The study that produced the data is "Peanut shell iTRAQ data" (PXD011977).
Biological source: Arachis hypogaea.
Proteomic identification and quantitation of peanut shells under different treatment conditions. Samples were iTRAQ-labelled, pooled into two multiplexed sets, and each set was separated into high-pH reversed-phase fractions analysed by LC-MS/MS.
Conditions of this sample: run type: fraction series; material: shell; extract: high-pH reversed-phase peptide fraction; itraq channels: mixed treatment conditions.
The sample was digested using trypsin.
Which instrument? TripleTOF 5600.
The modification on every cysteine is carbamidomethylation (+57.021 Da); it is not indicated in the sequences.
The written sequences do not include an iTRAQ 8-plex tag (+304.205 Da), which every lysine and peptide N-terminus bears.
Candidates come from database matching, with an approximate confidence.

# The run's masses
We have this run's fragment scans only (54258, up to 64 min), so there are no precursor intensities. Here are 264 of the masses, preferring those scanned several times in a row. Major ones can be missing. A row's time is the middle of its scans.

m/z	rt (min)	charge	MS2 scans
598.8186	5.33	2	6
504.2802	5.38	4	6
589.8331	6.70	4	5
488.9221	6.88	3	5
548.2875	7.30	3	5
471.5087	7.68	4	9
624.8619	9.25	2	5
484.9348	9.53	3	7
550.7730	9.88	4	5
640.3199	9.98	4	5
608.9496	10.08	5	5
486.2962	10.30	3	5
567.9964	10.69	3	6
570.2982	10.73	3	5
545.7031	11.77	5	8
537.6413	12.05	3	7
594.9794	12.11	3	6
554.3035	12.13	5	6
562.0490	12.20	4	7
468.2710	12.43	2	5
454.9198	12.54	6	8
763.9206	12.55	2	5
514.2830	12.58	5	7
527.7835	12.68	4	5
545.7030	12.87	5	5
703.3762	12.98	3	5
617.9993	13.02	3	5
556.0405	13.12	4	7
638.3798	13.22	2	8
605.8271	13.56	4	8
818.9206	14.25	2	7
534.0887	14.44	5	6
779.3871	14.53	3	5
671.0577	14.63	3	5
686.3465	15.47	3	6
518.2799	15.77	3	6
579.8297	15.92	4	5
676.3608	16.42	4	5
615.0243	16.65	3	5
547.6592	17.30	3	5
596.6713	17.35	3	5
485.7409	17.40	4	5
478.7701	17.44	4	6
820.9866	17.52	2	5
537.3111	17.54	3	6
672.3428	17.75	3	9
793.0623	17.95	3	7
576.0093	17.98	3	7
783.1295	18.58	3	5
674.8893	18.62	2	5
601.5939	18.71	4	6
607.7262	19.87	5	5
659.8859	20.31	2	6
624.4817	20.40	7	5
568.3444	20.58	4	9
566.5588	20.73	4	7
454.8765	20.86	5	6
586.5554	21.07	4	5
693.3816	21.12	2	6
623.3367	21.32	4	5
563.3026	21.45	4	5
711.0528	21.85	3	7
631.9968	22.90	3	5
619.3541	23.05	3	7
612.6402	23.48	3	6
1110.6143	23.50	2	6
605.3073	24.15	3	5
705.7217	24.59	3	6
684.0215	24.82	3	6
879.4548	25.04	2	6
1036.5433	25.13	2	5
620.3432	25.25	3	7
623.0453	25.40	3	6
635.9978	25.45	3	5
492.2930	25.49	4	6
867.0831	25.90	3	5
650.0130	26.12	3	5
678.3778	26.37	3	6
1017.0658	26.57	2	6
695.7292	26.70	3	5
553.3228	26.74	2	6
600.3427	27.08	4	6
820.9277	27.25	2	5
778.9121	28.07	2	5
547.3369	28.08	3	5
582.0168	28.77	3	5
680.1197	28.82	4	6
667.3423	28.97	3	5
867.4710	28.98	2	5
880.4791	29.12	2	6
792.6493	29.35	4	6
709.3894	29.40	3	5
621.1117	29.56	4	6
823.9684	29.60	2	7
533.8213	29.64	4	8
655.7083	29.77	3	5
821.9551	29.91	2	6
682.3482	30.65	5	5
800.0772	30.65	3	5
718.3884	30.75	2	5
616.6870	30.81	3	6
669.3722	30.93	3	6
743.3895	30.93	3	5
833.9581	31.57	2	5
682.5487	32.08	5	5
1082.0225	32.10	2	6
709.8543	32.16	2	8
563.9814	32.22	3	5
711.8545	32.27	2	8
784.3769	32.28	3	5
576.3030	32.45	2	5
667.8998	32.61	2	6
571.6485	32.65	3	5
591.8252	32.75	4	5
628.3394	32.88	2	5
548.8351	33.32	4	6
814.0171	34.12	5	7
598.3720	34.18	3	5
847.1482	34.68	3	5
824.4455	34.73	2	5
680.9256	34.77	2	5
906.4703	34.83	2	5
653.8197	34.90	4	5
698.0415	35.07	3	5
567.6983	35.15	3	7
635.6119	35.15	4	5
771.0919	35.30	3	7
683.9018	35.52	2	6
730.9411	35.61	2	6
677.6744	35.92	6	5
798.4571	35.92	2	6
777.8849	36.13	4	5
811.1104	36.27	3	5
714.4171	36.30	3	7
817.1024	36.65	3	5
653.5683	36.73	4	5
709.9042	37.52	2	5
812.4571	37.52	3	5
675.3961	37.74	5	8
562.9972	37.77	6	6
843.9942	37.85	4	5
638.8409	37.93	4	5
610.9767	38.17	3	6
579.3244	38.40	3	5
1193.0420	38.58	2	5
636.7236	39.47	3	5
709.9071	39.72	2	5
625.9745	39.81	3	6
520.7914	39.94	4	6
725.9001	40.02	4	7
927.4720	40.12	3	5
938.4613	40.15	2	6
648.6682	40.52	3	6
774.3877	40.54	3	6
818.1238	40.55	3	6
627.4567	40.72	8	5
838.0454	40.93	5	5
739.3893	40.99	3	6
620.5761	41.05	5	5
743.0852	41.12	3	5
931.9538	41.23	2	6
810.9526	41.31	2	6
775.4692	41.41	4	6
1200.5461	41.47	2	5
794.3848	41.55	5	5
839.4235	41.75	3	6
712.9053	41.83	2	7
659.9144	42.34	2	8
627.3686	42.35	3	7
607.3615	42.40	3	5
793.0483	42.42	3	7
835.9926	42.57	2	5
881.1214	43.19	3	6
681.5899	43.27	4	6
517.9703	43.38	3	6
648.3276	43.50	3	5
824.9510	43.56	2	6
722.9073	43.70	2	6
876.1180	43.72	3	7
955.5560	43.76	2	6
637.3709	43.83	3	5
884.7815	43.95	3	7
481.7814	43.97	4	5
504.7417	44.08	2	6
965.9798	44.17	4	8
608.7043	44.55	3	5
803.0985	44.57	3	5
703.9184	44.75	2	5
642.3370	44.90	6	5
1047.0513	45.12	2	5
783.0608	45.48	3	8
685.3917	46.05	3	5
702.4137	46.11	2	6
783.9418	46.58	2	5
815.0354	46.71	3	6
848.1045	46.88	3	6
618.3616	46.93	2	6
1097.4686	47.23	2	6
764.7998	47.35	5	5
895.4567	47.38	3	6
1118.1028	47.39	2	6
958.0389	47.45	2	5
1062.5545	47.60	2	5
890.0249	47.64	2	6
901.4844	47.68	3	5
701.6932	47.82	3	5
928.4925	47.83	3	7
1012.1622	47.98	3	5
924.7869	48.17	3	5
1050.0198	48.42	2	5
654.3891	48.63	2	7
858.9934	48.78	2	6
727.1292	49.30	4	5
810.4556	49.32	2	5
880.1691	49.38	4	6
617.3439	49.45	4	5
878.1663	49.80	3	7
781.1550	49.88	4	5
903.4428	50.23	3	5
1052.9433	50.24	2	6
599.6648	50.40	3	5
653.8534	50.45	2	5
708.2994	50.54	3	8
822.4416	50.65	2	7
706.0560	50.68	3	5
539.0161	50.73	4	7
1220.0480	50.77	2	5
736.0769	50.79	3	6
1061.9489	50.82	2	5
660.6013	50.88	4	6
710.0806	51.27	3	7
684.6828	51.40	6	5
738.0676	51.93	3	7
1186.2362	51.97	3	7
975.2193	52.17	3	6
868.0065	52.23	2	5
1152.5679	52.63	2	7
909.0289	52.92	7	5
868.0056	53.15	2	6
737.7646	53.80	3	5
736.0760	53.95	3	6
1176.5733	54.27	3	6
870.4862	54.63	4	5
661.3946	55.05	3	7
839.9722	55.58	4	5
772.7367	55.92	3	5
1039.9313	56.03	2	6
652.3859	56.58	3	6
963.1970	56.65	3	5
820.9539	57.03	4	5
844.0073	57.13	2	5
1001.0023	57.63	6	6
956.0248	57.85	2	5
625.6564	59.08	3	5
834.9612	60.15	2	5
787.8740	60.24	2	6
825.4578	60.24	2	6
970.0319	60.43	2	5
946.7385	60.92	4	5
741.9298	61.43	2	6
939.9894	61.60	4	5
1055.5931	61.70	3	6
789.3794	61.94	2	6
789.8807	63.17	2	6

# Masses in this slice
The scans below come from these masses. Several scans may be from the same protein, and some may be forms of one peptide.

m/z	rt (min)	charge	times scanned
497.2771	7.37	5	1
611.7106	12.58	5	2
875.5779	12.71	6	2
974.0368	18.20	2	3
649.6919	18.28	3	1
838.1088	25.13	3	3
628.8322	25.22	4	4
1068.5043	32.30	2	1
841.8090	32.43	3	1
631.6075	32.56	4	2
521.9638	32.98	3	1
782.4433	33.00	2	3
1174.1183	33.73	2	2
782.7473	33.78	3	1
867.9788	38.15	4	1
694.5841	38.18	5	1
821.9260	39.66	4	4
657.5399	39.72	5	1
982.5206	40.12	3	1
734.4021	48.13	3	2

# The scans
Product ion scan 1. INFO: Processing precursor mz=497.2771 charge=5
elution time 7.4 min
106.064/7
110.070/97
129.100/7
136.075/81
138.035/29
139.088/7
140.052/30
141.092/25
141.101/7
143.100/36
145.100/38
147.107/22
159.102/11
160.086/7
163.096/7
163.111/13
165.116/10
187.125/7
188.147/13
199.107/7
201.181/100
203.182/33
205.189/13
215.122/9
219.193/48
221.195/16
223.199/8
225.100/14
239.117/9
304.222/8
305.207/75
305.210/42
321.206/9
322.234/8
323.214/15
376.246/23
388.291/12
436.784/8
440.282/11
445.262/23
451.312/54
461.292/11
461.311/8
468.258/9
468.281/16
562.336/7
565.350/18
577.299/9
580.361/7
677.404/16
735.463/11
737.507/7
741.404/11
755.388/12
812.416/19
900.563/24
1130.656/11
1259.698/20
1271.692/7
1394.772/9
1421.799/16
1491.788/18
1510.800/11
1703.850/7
First choice: YKTEEYSHTAVNK (almost certain)
Matched peaks:
m/z 110.070: Imm-H
m/z 136.075: Imm-Y
m/z 305.210: cleaved tag
m/z 440.282: a1
m/z 451.312: y1
m/z 468.281: b1
m/z 565.350: y2
m/z 735.463: y4
m/z 755.388: b7++
m/z 900.563: b2
m/z 1130.656: b4
m/z 1259.698: b5
m/z 1491.788: b7-H2O

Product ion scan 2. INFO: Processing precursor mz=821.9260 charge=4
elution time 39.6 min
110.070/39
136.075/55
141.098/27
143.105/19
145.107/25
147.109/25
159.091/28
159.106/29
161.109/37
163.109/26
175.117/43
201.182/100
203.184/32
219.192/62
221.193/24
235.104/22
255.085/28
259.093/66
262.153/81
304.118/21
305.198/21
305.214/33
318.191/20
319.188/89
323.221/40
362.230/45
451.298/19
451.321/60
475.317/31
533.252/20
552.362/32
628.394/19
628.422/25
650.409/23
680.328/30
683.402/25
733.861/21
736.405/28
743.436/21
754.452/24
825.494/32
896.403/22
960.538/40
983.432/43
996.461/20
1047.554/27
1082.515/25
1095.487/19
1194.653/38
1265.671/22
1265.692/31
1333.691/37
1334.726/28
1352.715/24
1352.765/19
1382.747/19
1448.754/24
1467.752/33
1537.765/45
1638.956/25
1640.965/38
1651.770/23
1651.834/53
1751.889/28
First choice: SR(+0.98)PTVNSFASNANVFNSN(+0.98)FVAAMTK (less likely); or SRPTVN(+0.98)SFASNANVFNSN(+0.98)FVAAMTK (less likely); or SR(+0.98)PTVNSFASNANVFN(+0.98)SNFVAAMTK (less likely); or SRPTVN(+0.98)SFASNANVFN(+0.98)SNFVAAMTK (less likely)
The fragments leave the site open.
Matched peaks, taking the likeliest candidate:
m/z 305.214: cleaved tag
m/z 451.321: y1
m/z 552.362: y2
m/z 683.402: y3
m/z 754.452: y4
m/z 825.494: y5
m/z 960.538: b6
m/z 1047.554: b7
m/z 1194.653: b8
m/z 1265.671: b9
m/z 1334.726: b10-H2O
m/z 1352.715: b10
m/z 1448.754: b11-H2O
m/z 1537.765: b12
m/z 1651.834: b13

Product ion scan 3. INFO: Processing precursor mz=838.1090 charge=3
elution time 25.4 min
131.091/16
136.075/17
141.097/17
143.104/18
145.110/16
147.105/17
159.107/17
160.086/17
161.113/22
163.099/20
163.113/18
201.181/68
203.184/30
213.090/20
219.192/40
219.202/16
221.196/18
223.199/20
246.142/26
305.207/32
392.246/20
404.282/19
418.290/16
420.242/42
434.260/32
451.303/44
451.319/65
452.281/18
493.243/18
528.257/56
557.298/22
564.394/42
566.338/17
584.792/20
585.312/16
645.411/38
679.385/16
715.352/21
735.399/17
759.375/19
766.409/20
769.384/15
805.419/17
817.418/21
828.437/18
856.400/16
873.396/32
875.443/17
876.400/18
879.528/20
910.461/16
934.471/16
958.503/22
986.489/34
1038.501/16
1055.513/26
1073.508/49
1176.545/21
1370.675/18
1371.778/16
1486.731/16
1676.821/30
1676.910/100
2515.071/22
First choice: DHSDNLSLAGDGFDTVIK (almost certain)
Matched peaks:
m/z 392.246: a1
m/z 420.242: b1
m/z 451.319: y1
m/z 528.257: b7-H2O++
m/z 557.298: b2
m/z 564.394: y2
m/z 584.792: b8-H2O++
m/z 715.352: b11++
m/z 873.396: b5
m/z 879.528: y5
m/z 986.489: b6
m/z 1055.513: b7-H2O
m/z 1073.508: b7
m/z 1486.731: b12

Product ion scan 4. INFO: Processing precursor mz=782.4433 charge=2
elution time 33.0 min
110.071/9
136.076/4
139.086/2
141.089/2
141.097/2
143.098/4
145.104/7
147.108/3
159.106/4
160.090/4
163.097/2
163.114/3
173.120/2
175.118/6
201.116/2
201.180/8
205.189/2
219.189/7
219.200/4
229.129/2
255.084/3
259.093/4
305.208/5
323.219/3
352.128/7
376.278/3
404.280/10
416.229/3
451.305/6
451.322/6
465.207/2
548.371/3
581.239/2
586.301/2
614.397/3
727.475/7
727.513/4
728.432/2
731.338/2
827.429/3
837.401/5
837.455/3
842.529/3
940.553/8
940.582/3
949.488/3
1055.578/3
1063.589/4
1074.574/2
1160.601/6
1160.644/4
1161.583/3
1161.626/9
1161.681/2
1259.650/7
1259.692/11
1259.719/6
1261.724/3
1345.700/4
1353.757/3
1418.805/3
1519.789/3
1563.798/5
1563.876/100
First choice: VSCADILALAAR (about even); or VSCADILAIAAR (less likely)
The sequence fits with Ile and with Leu.
Matched peaks, taking the likeliest candidate:
m/z 175.118: y1
m/z 229.129: y2-NH3
m/z 404.280: b1
m/z 614.397: y6
m/z 727.475: y7
m/z 837.401: b5
m/z 1055.578: y10-H2O
m/z 1063.589: b7
m/z 1160.601: y11
m/z 1563.876: parent

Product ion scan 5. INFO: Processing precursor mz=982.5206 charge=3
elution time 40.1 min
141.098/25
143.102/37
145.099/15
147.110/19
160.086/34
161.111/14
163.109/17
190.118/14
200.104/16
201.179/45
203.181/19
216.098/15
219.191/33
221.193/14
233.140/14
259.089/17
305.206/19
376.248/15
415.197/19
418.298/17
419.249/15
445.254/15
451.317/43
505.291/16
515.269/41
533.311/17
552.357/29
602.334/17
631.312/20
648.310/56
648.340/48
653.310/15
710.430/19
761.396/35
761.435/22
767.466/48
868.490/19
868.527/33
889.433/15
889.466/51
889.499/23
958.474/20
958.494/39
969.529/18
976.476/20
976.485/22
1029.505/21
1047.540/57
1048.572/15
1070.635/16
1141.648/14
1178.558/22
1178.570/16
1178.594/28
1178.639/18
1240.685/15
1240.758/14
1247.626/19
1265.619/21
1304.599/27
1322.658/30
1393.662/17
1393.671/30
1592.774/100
First choice: NNDLQSAMSGAQAIVATTTGGTTK (almost certain)
Matched peaks:
m/z 216.098: int(SGA)
m/z 419.249: b1
m/z 451.317: y1
m/z 552.357: y2
m/z 710.430: y4
m/z 761.396: b4
m/z 767.466: y5
m/z 868.490: y6
m/z 889.466: b5
m/z 958.494: b6-H2O
m/z 976.485: b6
m/z 1047.540: b7
m/z 1141.648: y9
m/z 1178.570: b8
m/z 1240.685: y10
m/z 1265.619: b9
m/z 1304.599: b10-H2O
m/z 1322.658: b10
m/z 1393.671: b11
m/z 1592.774: b13

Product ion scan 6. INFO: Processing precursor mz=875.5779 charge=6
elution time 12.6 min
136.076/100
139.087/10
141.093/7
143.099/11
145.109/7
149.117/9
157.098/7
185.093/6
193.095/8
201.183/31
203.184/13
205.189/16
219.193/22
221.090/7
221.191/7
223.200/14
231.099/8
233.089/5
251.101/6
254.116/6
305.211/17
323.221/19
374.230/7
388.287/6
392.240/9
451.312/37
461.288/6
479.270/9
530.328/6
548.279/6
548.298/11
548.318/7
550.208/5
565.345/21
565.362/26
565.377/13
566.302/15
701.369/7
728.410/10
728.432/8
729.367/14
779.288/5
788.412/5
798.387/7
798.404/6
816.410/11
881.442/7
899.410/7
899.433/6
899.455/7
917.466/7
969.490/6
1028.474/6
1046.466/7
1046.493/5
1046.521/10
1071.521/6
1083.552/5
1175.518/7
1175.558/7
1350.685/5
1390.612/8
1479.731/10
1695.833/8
First choice: no peptide assigned

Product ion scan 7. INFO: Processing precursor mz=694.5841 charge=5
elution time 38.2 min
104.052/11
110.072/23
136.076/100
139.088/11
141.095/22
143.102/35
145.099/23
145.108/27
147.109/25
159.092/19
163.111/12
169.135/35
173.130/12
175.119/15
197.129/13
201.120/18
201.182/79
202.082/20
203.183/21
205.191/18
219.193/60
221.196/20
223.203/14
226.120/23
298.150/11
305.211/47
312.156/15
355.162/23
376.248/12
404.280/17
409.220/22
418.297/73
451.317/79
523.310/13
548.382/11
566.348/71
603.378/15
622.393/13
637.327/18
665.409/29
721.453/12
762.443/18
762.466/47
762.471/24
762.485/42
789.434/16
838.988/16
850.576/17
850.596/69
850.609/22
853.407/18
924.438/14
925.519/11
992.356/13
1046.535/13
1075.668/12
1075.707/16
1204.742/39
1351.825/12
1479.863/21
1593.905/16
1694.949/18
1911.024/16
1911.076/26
First choice: LKPQEFQGGTFSISNLGMYPVDK (almost certain)
Matched peaks:
m/z 104.052: Imm-M
m/z 136.076: Imm-Y
m/z 305.211: cleaved tag
m/z 312.156: int(PVD)
m/z 355.162: int(PQE)
m/z 418.297: b1
m/z 451.317: y1
m/z 566.348: y2
m/z 665.409: y3
m/z 762.466: y4
m/z 838.988: b10-H2O++
m/z 850.596: b2
m/z 925.519: y5
m/z 1075.707: b4
m/z 1204.742: b5
m/z 1351.825: b6
m/z 1479.863: b7
m/z 1593.905: b9
m/z 1694.949: b10
m/z 1911.076: b12-H2O
Another precursor seems to contribute: LGQGEQELATDLDFSR/3 at m/z 695.02, with y1 175.119, y3 409.220, b3 603.378, y5 637.327, b5 789.434, y7 853.407, y8 924.438, b7 1046.535

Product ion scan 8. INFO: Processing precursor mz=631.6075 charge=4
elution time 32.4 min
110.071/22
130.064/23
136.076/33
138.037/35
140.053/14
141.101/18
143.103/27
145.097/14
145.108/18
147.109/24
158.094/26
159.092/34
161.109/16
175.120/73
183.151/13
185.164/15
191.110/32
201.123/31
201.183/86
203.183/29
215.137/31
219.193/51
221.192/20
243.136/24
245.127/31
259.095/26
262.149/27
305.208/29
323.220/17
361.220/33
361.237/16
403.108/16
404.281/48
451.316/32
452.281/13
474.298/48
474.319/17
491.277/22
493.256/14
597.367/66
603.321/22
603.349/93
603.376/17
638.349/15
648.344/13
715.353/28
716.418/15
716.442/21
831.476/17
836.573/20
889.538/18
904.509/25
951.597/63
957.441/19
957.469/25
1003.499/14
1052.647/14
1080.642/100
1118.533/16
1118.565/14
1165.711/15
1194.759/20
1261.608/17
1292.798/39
First choice: VKDELVLDGN(+0.98)DIELVSR (highly likely)
Matched peaks:
m/z 158.094: y1-NH3
m/z 175.120: y1
m/z 245.127: y2-NH3
m/z 262.149: y2
m/z 361.220: y3
m/z 403.108: int(DGN(+0.98)D)
m/z 404.281: b1
m/z 474.298: y4
m/z 493.256: y9-H2O++
m/z 597.367: b5++
m/z 603.349: y5
m/z 716.442: y6
m/z 836.573: b2
m/z 904.509: b11++
m/z 951.597: b3
m/z 1003.499: y9
m/z 1052.647: a4
m/z 1080.642: b4
m/z 1118.533: y10
m/z 1292.798: b6

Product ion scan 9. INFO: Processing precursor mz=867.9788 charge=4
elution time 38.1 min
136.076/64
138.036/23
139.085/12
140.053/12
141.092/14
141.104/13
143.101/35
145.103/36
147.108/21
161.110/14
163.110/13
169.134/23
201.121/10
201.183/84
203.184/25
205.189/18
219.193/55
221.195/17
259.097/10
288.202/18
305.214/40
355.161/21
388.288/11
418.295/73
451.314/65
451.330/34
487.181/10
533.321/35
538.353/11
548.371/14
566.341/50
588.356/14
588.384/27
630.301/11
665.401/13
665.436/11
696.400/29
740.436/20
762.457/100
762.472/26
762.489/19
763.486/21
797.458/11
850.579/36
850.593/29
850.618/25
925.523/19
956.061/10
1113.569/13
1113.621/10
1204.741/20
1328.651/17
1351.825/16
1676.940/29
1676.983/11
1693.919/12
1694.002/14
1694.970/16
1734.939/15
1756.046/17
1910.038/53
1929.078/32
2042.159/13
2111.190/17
Same neutral mass as scan 7, at another charge and at about the same time. Recurring here: that scan's b5, b6, b10, y1, y2, y3, y4 and y5.
First choice: LKPQEFQGGTFSISNLGMYPVDK (almost certain)
Matched peaks:
m/z 136.076: Imm-Y
m/z 355.161: int(PQE)
m/z 418.295: b1
m/z 451.314: y1
m/z 538.353: b4++
m/z 566.341: y2
m/z 665.401: y3
m/z 740.436: b7++
m/z 762.472: y4
m/z 797.458: b9++
m/z 850.593: b2
m/z 925.523: y5
m/z 1113.569: y7
m/z 1204.741: b5
m/z 1351.825: b6
m/z 1676.940: b10-H2O
m/z 1694.970: b10
m/z 1734.939: parent++
m/z 1929.078: b12
m/z 2042.159: b13
m/z 2111.190: b14-H2O

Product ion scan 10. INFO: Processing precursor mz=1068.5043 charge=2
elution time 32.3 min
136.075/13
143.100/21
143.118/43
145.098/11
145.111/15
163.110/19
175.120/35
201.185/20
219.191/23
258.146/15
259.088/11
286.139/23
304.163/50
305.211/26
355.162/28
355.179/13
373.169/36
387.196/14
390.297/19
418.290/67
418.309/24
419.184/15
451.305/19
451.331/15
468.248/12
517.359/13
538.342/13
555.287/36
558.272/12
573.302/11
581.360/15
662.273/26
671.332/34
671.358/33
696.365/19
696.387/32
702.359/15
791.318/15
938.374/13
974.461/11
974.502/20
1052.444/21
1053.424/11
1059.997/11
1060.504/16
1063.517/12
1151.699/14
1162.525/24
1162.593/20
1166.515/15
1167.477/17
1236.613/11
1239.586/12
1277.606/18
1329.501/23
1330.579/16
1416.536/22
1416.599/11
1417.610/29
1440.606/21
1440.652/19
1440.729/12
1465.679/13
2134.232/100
First choice: IYDYDVYNDLGNPDR (almost certain)
Matched peaks:
m/z 136.075: Imm-Y
m/z 175.120: y1
m/z 286.139: int(DLG)
m/z 305.211: cleaved tag
m/z 387.196: y3
m/z 390.297: a1
m/z 418.290: b1
m/z 558.272: y5
m/z 581.360: b2
m/z 671.358: y6
m/z 696.387: b3
m/z 974.461: b5
m/z 1059.997: parent-NH3++
m/z 1060.504: parent-NH3++ 13C
m/z 1236.613: b7
m/z 1440.652: y12
m/z 1465.679: b9

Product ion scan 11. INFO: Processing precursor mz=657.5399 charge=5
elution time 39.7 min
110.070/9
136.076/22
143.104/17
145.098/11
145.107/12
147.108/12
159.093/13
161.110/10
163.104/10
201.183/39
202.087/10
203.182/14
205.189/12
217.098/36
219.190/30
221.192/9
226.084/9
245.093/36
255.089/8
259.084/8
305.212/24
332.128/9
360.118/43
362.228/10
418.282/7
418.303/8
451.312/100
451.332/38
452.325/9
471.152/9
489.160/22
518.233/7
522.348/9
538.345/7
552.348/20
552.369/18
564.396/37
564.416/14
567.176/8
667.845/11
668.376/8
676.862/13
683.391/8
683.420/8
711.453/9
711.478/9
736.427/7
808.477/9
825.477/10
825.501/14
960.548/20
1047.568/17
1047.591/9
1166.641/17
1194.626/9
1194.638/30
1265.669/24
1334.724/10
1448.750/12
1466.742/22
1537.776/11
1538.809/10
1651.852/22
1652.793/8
First choice: SRPTVN(+0.98)SFASNANVFNSNFVAAMTK (more likely than not)
Matched peaks:
m/z 305.212: cleaved tag
m/z 451.312: y1
m/z 552.369: y2
m/z 667.845: b10-H2O++
m/z 676.862: b10++
m/z 736.427: y4-H2O
m/z 825.477: y5
m/z 960.548: b6
m/z 1047.568: b7
m/z 1166.641: a8
m/z 1194.638: b8
m/z 1265.669: b9
m/z 1334.724: b10-H2O
m/z 1448.750: b11-H2O
m/z 1466.742: b11
m/z 1537.776: b12
m/z 1651.852: b13

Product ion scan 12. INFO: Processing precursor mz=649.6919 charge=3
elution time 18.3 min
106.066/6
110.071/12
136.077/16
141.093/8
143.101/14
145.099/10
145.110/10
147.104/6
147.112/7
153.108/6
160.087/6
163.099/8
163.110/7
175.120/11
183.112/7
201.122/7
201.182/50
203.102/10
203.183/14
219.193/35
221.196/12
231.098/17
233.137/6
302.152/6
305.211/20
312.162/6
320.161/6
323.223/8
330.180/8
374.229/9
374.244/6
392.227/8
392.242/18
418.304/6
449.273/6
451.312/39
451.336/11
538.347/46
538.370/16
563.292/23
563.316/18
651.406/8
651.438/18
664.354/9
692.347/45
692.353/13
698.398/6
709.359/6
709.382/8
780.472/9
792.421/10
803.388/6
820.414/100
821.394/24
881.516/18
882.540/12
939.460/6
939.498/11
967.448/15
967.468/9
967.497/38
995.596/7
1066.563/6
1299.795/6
First choice: SGNEQFVTELSK (almost certain)
Matched peaks:
m/z 305.211: cleaved tag
m/z 392.242: b1
m/z 449.273: b2
m/z 451.312: y1
m/z 538.347: y2
m/z 563.316: b3
m/z 651.438: y3
m/z 664.354: a4
m/z 692.353: b4
m/z 780.472: y4
m/z 803.388: b5-NH3
m/z 820.414: b5
m/z 881.516: y5
m/z 967.468: b6
m/z 1066.563: b7

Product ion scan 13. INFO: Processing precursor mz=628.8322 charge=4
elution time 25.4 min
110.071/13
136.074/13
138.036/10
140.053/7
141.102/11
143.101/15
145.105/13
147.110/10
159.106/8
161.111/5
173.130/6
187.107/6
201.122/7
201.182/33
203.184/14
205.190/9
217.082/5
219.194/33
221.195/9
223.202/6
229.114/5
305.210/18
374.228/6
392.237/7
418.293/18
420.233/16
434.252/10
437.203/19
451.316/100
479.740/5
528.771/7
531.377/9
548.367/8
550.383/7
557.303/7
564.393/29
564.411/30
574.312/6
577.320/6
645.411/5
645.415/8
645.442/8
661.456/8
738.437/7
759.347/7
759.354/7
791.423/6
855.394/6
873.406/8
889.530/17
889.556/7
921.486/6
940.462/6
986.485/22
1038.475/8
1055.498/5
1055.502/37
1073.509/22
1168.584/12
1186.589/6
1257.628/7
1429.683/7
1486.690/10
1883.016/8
The same neutral mass as scan 3, at another charge and at about the same time. The peaks in common include scan 3's b1, b2, b5, b6, b7 and y1.
First choice: DHSDNLSLAGDGFDTVIK (almost certain)
Matched peaks:
m/z 110.071: Imm-H
m/z 201.122: int(LS)
m/z 217.082: int(DT)
m/z 305.210: cleaved tag
m/z 392.237: a1
m/z 420.233: b1
m/z 437.203: b5++
m/z 451.316: y1
m/z 557.303: b2
m/z 564.411: y2
m/z 759.354: b4
m/z 855.394: b5-H2O
m/z 873.406: b5
m/z 986.485: b6
m/z 1055.502: b7-H2O
m/z 1073.509: b7
m/z 1168.584: b8-H2O
m/z 1186.589: b8
m/z 1257.628: b9
m/z 1429.683: b11
m/z 1486.690: b12

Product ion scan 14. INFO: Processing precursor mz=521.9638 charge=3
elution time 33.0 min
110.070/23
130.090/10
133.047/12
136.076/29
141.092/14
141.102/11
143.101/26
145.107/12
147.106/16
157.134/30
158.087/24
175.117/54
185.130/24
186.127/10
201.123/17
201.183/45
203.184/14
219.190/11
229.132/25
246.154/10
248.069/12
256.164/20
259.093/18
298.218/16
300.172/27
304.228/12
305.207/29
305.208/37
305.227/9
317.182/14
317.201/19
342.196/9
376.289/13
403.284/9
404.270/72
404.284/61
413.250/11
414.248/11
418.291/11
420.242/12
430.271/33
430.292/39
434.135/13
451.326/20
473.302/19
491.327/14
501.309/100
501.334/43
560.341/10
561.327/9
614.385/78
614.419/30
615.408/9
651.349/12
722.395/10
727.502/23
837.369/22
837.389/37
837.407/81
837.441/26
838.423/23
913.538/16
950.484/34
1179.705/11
First choice: VSCADILALAAR (about even); or VSCADILAIAAR (less likely)
The sequence fits with Ile and with Leu.
Matched peaks, taking the likeliest candidate:
m/z 175.117: y1
m/z 229.132: y2-NH3
m/z 246.154: y2
m/z 256.164: int(ALA)
m/z 300.172: y3-NH3
m/z 305.208: cleaved tag
m/z 342.196: int(DIL)
m/z 376.289: a1
m/z 404.284: b1
m/z 413.250: y4-NH3
m/z 430.271: y4
m/z 473.302: b2-H2O
m/z 501.309: y5
m/z 614.385: y6
m/z 651.349: b3
m/z 837.407: b5
m/z 913.538: y9
m/z 950.484: b6

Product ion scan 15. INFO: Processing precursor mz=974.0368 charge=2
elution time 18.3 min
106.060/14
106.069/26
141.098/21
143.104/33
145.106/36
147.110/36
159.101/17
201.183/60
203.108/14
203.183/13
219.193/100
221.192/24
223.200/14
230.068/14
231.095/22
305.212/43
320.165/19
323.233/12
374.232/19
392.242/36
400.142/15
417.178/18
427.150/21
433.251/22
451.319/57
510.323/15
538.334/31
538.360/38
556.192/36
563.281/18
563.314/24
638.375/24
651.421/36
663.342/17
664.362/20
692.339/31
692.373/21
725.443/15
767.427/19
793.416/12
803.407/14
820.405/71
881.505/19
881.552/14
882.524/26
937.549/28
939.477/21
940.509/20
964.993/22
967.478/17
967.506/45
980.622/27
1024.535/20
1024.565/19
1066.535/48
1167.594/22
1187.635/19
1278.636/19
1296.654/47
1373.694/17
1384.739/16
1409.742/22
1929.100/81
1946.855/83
Same neutral mass as scan 12, at another charge and at about the same time. Recurring here: that scan's b1, b3, b4, b5, b6 and y1.
First choice: SGNEQFVTELSK (almost certain)
Matched peaks:
m/z 305.212: cleaved tag
m/z 392.242: b1
m/z 451.319: y1
m/z 538.360: y2
m/z 563.314: b3
m/z 692.339: b4
m/z 820.405: b5
m/z 939.477: a6
m/z 967.478: b6
m/z 1066.535: b7
m/z 1167.594: b8
m/z 1278.636: b9-H2O
m/z 1296.654: b9
m/z 1384.739: y9
m/z 1409.742: b10

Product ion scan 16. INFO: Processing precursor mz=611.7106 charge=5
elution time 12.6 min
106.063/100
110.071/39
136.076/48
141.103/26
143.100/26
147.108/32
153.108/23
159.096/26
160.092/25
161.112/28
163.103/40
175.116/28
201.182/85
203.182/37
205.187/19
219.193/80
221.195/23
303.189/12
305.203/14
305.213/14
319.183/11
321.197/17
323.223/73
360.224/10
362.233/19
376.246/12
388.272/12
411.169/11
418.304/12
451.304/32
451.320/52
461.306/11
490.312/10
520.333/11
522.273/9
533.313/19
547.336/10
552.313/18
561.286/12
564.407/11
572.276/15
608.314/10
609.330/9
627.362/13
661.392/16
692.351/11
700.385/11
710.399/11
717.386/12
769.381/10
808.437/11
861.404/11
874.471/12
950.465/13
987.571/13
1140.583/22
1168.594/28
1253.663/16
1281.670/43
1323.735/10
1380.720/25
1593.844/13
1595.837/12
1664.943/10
First choice: no peptide assigned

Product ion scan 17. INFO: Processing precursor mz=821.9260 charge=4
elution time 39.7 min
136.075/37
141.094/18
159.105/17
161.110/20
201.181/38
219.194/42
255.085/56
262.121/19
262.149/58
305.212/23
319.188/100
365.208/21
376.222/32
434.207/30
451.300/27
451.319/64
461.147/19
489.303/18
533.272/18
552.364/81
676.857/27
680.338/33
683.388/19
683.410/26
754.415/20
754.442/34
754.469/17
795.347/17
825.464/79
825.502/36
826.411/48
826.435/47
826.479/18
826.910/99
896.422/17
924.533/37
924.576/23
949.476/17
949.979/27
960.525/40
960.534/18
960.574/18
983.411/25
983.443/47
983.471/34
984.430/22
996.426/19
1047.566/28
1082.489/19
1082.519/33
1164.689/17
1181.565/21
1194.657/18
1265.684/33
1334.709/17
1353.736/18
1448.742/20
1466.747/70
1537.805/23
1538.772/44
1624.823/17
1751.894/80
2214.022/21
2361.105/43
First choice: SRPTVN(+0.98)SFASNAN(+0.98)VFNSNFVAAMTK (more likely than not); or SRPTVN(+0.98)SFASN(+0.98)ANVFNSNFVAAMTK (less likely)
The fragments leave the site open.
Matched peaks, taking the likeliest candidate:
m/z 305.212: cleaved tag
m/z 365.208: b4-NH3++
m/z 451.319: y1
m/z 552.364: y2
m/z 676.857: b10++
m/z 683.410: y3
m/z 754.442: y4
m/z 826.910: b13++
m/z 924.533: y6
m/z 949.979: b15++
m/z 960.534: b6
m/z 1047.566: b7
m/z 1194.657: b8
m/z 1265.684: b9
m/z 1334.709: b10-H2O
m/z 1448.742: b11-H2O
m/z 1466.747: b11
m/z 1537.805: b12
m/z 1751.894: b14
m/z 2361.105: b19

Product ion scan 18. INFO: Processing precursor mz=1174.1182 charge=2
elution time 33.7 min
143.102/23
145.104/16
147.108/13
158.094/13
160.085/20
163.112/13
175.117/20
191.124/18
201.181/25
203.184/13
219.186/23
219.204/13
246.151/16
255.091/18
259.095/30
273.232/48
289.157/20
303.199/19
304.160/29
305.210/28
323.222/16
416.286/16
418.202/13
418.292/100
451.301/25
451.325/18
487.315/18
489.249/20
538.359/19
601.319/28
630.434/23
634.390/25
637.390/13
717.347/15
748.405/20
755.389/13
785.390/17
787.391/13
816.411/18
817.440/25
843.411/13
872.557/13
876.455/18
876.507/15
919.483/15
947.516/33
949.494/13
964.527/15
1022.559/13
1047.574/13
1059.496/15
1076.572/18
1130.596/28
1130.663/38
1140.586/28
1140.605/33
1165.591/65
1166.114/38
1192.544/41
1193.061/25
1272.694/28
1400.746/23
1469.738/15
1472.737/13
First choice: LSENQAQVLNEVVEAENR via the M+1 peak (almost certain)
Matched peaks:
m/z 158.094: y1-NH3
m/z 175.117: y1
m/z 289.157: y2
m/z 305.210: cleaved tag
m/z 418.202: y3
m/z 418.292: b1
m/z 487.315: b2-H2O
m/z 717.347: y6
m/z 748.405: b4
m/z 816.411: y7
m/z 876.455: b5
m/z 947.516: b6
m/z 1059.496: y9

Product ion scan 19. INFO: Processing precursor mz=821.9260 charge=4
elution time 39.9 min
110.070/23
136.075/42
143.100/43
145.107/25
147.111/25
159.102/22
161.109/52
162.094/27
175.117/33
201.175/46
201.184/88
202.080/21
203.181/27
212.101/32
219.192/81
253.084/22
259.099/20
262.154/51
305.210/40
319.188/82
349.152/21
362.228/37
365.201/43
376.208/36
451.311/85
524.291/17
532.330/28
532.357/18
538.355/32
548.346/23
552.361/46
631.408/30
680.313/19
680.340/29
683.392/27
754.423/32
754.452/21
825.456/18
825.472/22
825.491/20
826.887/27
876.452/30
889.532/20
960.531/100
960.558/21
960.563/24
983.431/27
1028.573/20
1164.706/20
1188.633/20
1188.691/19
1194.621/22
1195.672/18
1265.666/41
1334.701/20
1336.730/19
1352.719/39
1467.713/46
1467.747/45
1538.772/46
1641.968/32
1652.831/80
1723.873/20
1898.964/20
First choice: SRPTVN(+0.98)SFASN(+0.98)ANVFNSNFVAAMTK (more likely than not); or SRPTVN(+0.98)SFASNAN(+0.98)VFNSNFVAAMTK (less likely)
The fragments leave the site open.
Matched peaks, taking the likeliest candidate:
m/z 305.210: cleaved tag
m/z 349.152: int(FNS)
m/z 451.311: y1
m/z 524.291: b7++
m/z 548.346: b2
m/z 552.361: y2
m/z 754.452: y4
m/z 825.472: y5
m/z 876.452: b14++
m/z 960.531: b6
m/z 1194.621: b8
m/z 1265.666: b9
m/z 1334.701: b10-H2O
m/z 1352.719: b10
m/z 1467.747: b11
m/z 1538.772: b12
m/z 1652.831: b13
m/z 1898.964: b15

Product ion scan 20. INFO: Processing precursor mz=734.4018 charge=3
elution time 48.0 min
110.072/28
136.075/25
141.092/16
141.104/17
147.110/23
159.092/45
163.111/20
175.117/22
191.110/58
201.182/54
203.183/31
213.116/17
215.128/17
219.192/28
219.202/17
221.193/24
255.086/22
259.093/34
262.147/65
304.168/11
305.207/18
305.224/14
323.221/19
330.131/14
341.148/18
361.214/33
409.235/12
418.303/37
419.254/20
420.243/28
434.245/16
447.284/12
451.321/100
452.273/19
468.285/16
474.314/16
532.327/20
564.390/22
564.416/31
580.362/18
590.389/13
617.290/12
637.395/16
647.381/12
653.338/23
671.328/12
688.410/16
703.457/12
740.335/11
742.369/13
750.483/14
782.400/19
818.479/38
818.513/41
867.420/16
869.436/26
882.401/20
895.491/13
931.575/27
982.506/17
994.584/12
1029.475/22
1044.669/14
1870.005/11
First choice: LTALDLIQFAASDEHPR (almost certain)
Matched peaks:
m/z 110.072: Imm-H
m/z 175.117: y1
m/z 409.235: y3
m/z 418.303: b1
m/z 590.389: b3
m/z 703.457: b4
m/z 740.335: y6
m/z 818.479: b5
m/z 882.401: y8
m/z 931.575: b6
m/z 1029.475: y9
m/z 1044.669: b7

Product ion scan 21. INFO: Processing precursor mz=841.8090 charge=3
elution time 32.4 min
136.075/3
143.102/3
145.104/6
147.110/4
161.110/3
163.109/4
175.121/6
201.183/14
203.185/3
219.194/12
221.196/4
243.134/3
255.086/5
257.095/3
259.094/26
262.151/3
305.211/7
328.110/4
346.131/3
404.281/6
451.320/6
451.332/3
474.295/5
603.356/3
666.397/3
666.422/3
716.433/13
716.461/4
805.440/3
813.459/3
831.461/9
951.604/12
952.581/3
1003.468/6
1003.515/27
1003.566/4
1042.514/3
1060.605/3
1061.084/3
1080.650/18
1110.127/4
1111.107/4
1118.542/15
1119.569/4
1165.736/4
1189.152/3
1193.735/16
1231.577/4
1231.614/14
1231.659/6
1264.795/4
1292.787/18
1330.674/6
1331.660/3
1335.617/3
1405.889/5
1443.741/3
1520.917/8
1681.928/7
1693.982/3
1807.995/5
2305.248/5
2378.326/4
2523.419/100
Same neutral mass as scan 8, at another charge and at about the same time. Recurring here: that scan's b6, y1, y2, y4, y5, y6, y9 and y10.
First choice: VKDELVLDGN(+0.98)DIELVSR (almost certain)
Matched peaks:
m/z 175.121: y1
m/z 262.151: y2
m/z 305.211: cleaved tag
m/z 404.281: b1
m/z 474.295: y4
m/z 603.356: y5
m/z 716.433: y6
m/z 813.459: y7-H2O
m/z 831.461: y7
m/z 951.604: b3
m/z 1003.515: y9
m/z 1080.650: b4
m/z 1118.542: y10
m/z 1165.736: a5
m/z 1193.735: b5
m/z 1231.614: y11
m/z 1292.787: b6
m/z 1330.674: y12
m/z 1405.889: b7
m/z 1443.741: y13
m/z 1520.917: b8
m/z 1807.995: b11
m/z 2523.419: parent

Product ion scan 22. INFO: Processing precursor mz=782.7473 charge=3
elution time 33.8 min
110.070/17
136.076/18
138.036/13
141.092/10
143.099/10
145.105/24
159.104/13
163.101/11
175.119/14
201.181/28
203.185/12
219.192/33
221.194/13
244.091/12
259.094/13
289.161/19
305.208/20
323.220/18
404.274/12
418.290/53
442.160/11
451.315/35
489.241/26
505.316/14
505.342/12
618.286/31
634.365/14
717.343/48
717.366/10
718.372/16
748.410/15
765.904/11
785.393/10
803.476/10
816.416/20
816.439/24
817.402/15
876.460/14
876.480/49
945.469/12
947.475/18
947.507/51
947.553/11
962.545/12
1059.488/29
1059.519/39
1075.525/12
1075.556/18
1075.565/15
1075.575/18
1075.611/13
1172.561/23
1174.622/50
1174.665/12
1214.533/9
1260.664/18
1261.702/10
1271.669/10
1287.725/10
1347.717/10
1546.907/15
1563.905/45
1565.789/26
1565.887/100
First choice: LSENQAQVLNEVVEAENR (almost certain)
Matched peaks:
m/z 175.119: y1
m/z 289.161: y2
m/z 418.290: b1
m/z 489.241: y4
m/z 618.286: y5
m/z 634.365: b3
m/z 717.343: y6
m/z 748.410: b4
m/z 816.416: y7
m/z 876.480: b5
m/z 945.469: y8
m/z 947.507: b6
m/z 1059.519: y9
m/z 1075.565: b7
m/z 1174.622: b8
m/z 1271.669: y11
m/z 1287.725: b9

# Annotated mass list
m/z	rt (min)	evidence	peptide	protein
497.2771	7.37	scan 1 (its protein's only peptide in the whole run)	YKTEEYSHTAVNK	Alkaline/neutral invertase (A0A445BCZ3) (rests on one peptide)
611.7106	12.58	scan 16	not assigned	-
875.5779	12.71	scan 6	not assigned	-
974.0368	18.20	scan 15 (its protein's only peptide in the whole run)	SGNEQFVTELSK	Dolichyl-diphosphooligosaccharide--protein glycosyltransferase 48 kDa subunit (A0A445A8R7) (rests on one peptide)
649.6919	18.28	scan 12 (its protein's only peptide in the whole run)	SGNEQFVTELSK	Dolichyl-diphosphooligosaccharide--protein glycosyltransferase 48 kDa subunit (A0A445A8R7) (rests on one peptide)
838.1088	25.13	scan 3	DHSDNLSLAGDGFDTVIK	Peroxidase (A0A445ETI3)
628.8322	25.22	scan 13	DHSDNLSLAGDGFDTVIK	Peroxidase (A0A445ETI3)
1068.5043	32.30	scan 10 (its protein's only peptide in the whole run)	IYDYDVYNDLGNPDR	Pnlox2 (rests on one peptide)
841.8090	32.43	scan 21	VKDELVLDGN(+0.98)DIELVSR	Large ribosomal subunit protein uL6 alpha-beta domain-containing protein (A0A445DIT9)
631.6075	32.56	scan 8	VKDELVLDGN(+0.98)DIELVSR	Large ribosomal subunit protein uL6 alpha-beta domain-containing protein (A0A445DIT9)
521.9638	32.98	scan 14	VSCADILALAAR (I or L uncertain)	Peroxidase (A0A445ETI3)
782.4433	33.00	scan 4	VSCADILALAAR (I or L uncertain)	Peroxidase (A0A445ETI3)
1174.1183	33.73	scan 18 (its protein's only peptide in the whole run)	LSENQAQVLNEVVEAENR via the M+1 peak	WPP domain-interacting protein (A0A445CY75) (rests on one peptide)
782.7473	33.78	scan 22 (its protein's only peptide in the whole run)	LSENQAQVLNEVVEAENR	WPP domain-interacting protein (A0A445CY75) (rests on one peptide)
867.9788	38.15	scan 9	LKPQEFQGGTFSISNLGMYPVDK	Acetyltransferase component of pyruvate dehydrogenase complex (A0A444XRV9)
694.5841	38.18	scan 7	LKPQEFQGGTFSISNLGMYPVDK	Acetyltransferase component of pyruvate dehydrogenase complex (A0A444XRV9)
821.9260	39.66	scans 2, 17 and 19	SRPTVN(+0.98)SFASNAN(+0.98)VFNSNFVAAMTK (site uncertain)	Peroxidase (A0A445ETI3)
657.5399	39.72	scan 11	SRPTVN(+0.98)SFASNANVFNSNFVAAMTK (uncertain)	Peroxidase (A0A445ETI3), if the peptide is right
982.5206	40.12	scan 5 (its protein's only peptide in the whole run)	NNDLQSAMSGAQAIVATTTGGTTK	Cytochrome b561 and DOMON domain-containing protein (A0A444ZD24) (rests on one peptide)
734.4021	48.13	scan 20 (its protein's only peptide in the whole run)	LTALDLIQFAASDEHPR	RNA helicase (A0A444X7M2) (rests on one peptide)

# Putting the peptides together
- Scans 3, 4, 13, 14, 17 and 19: 3 peptides of Peroxidase (Ahy_A01g003432, A0A445ETI3). These scans cover residues 92-109, 124-135 and 280-304 of its 325 residues. Scans 2 and 11 may belong here too.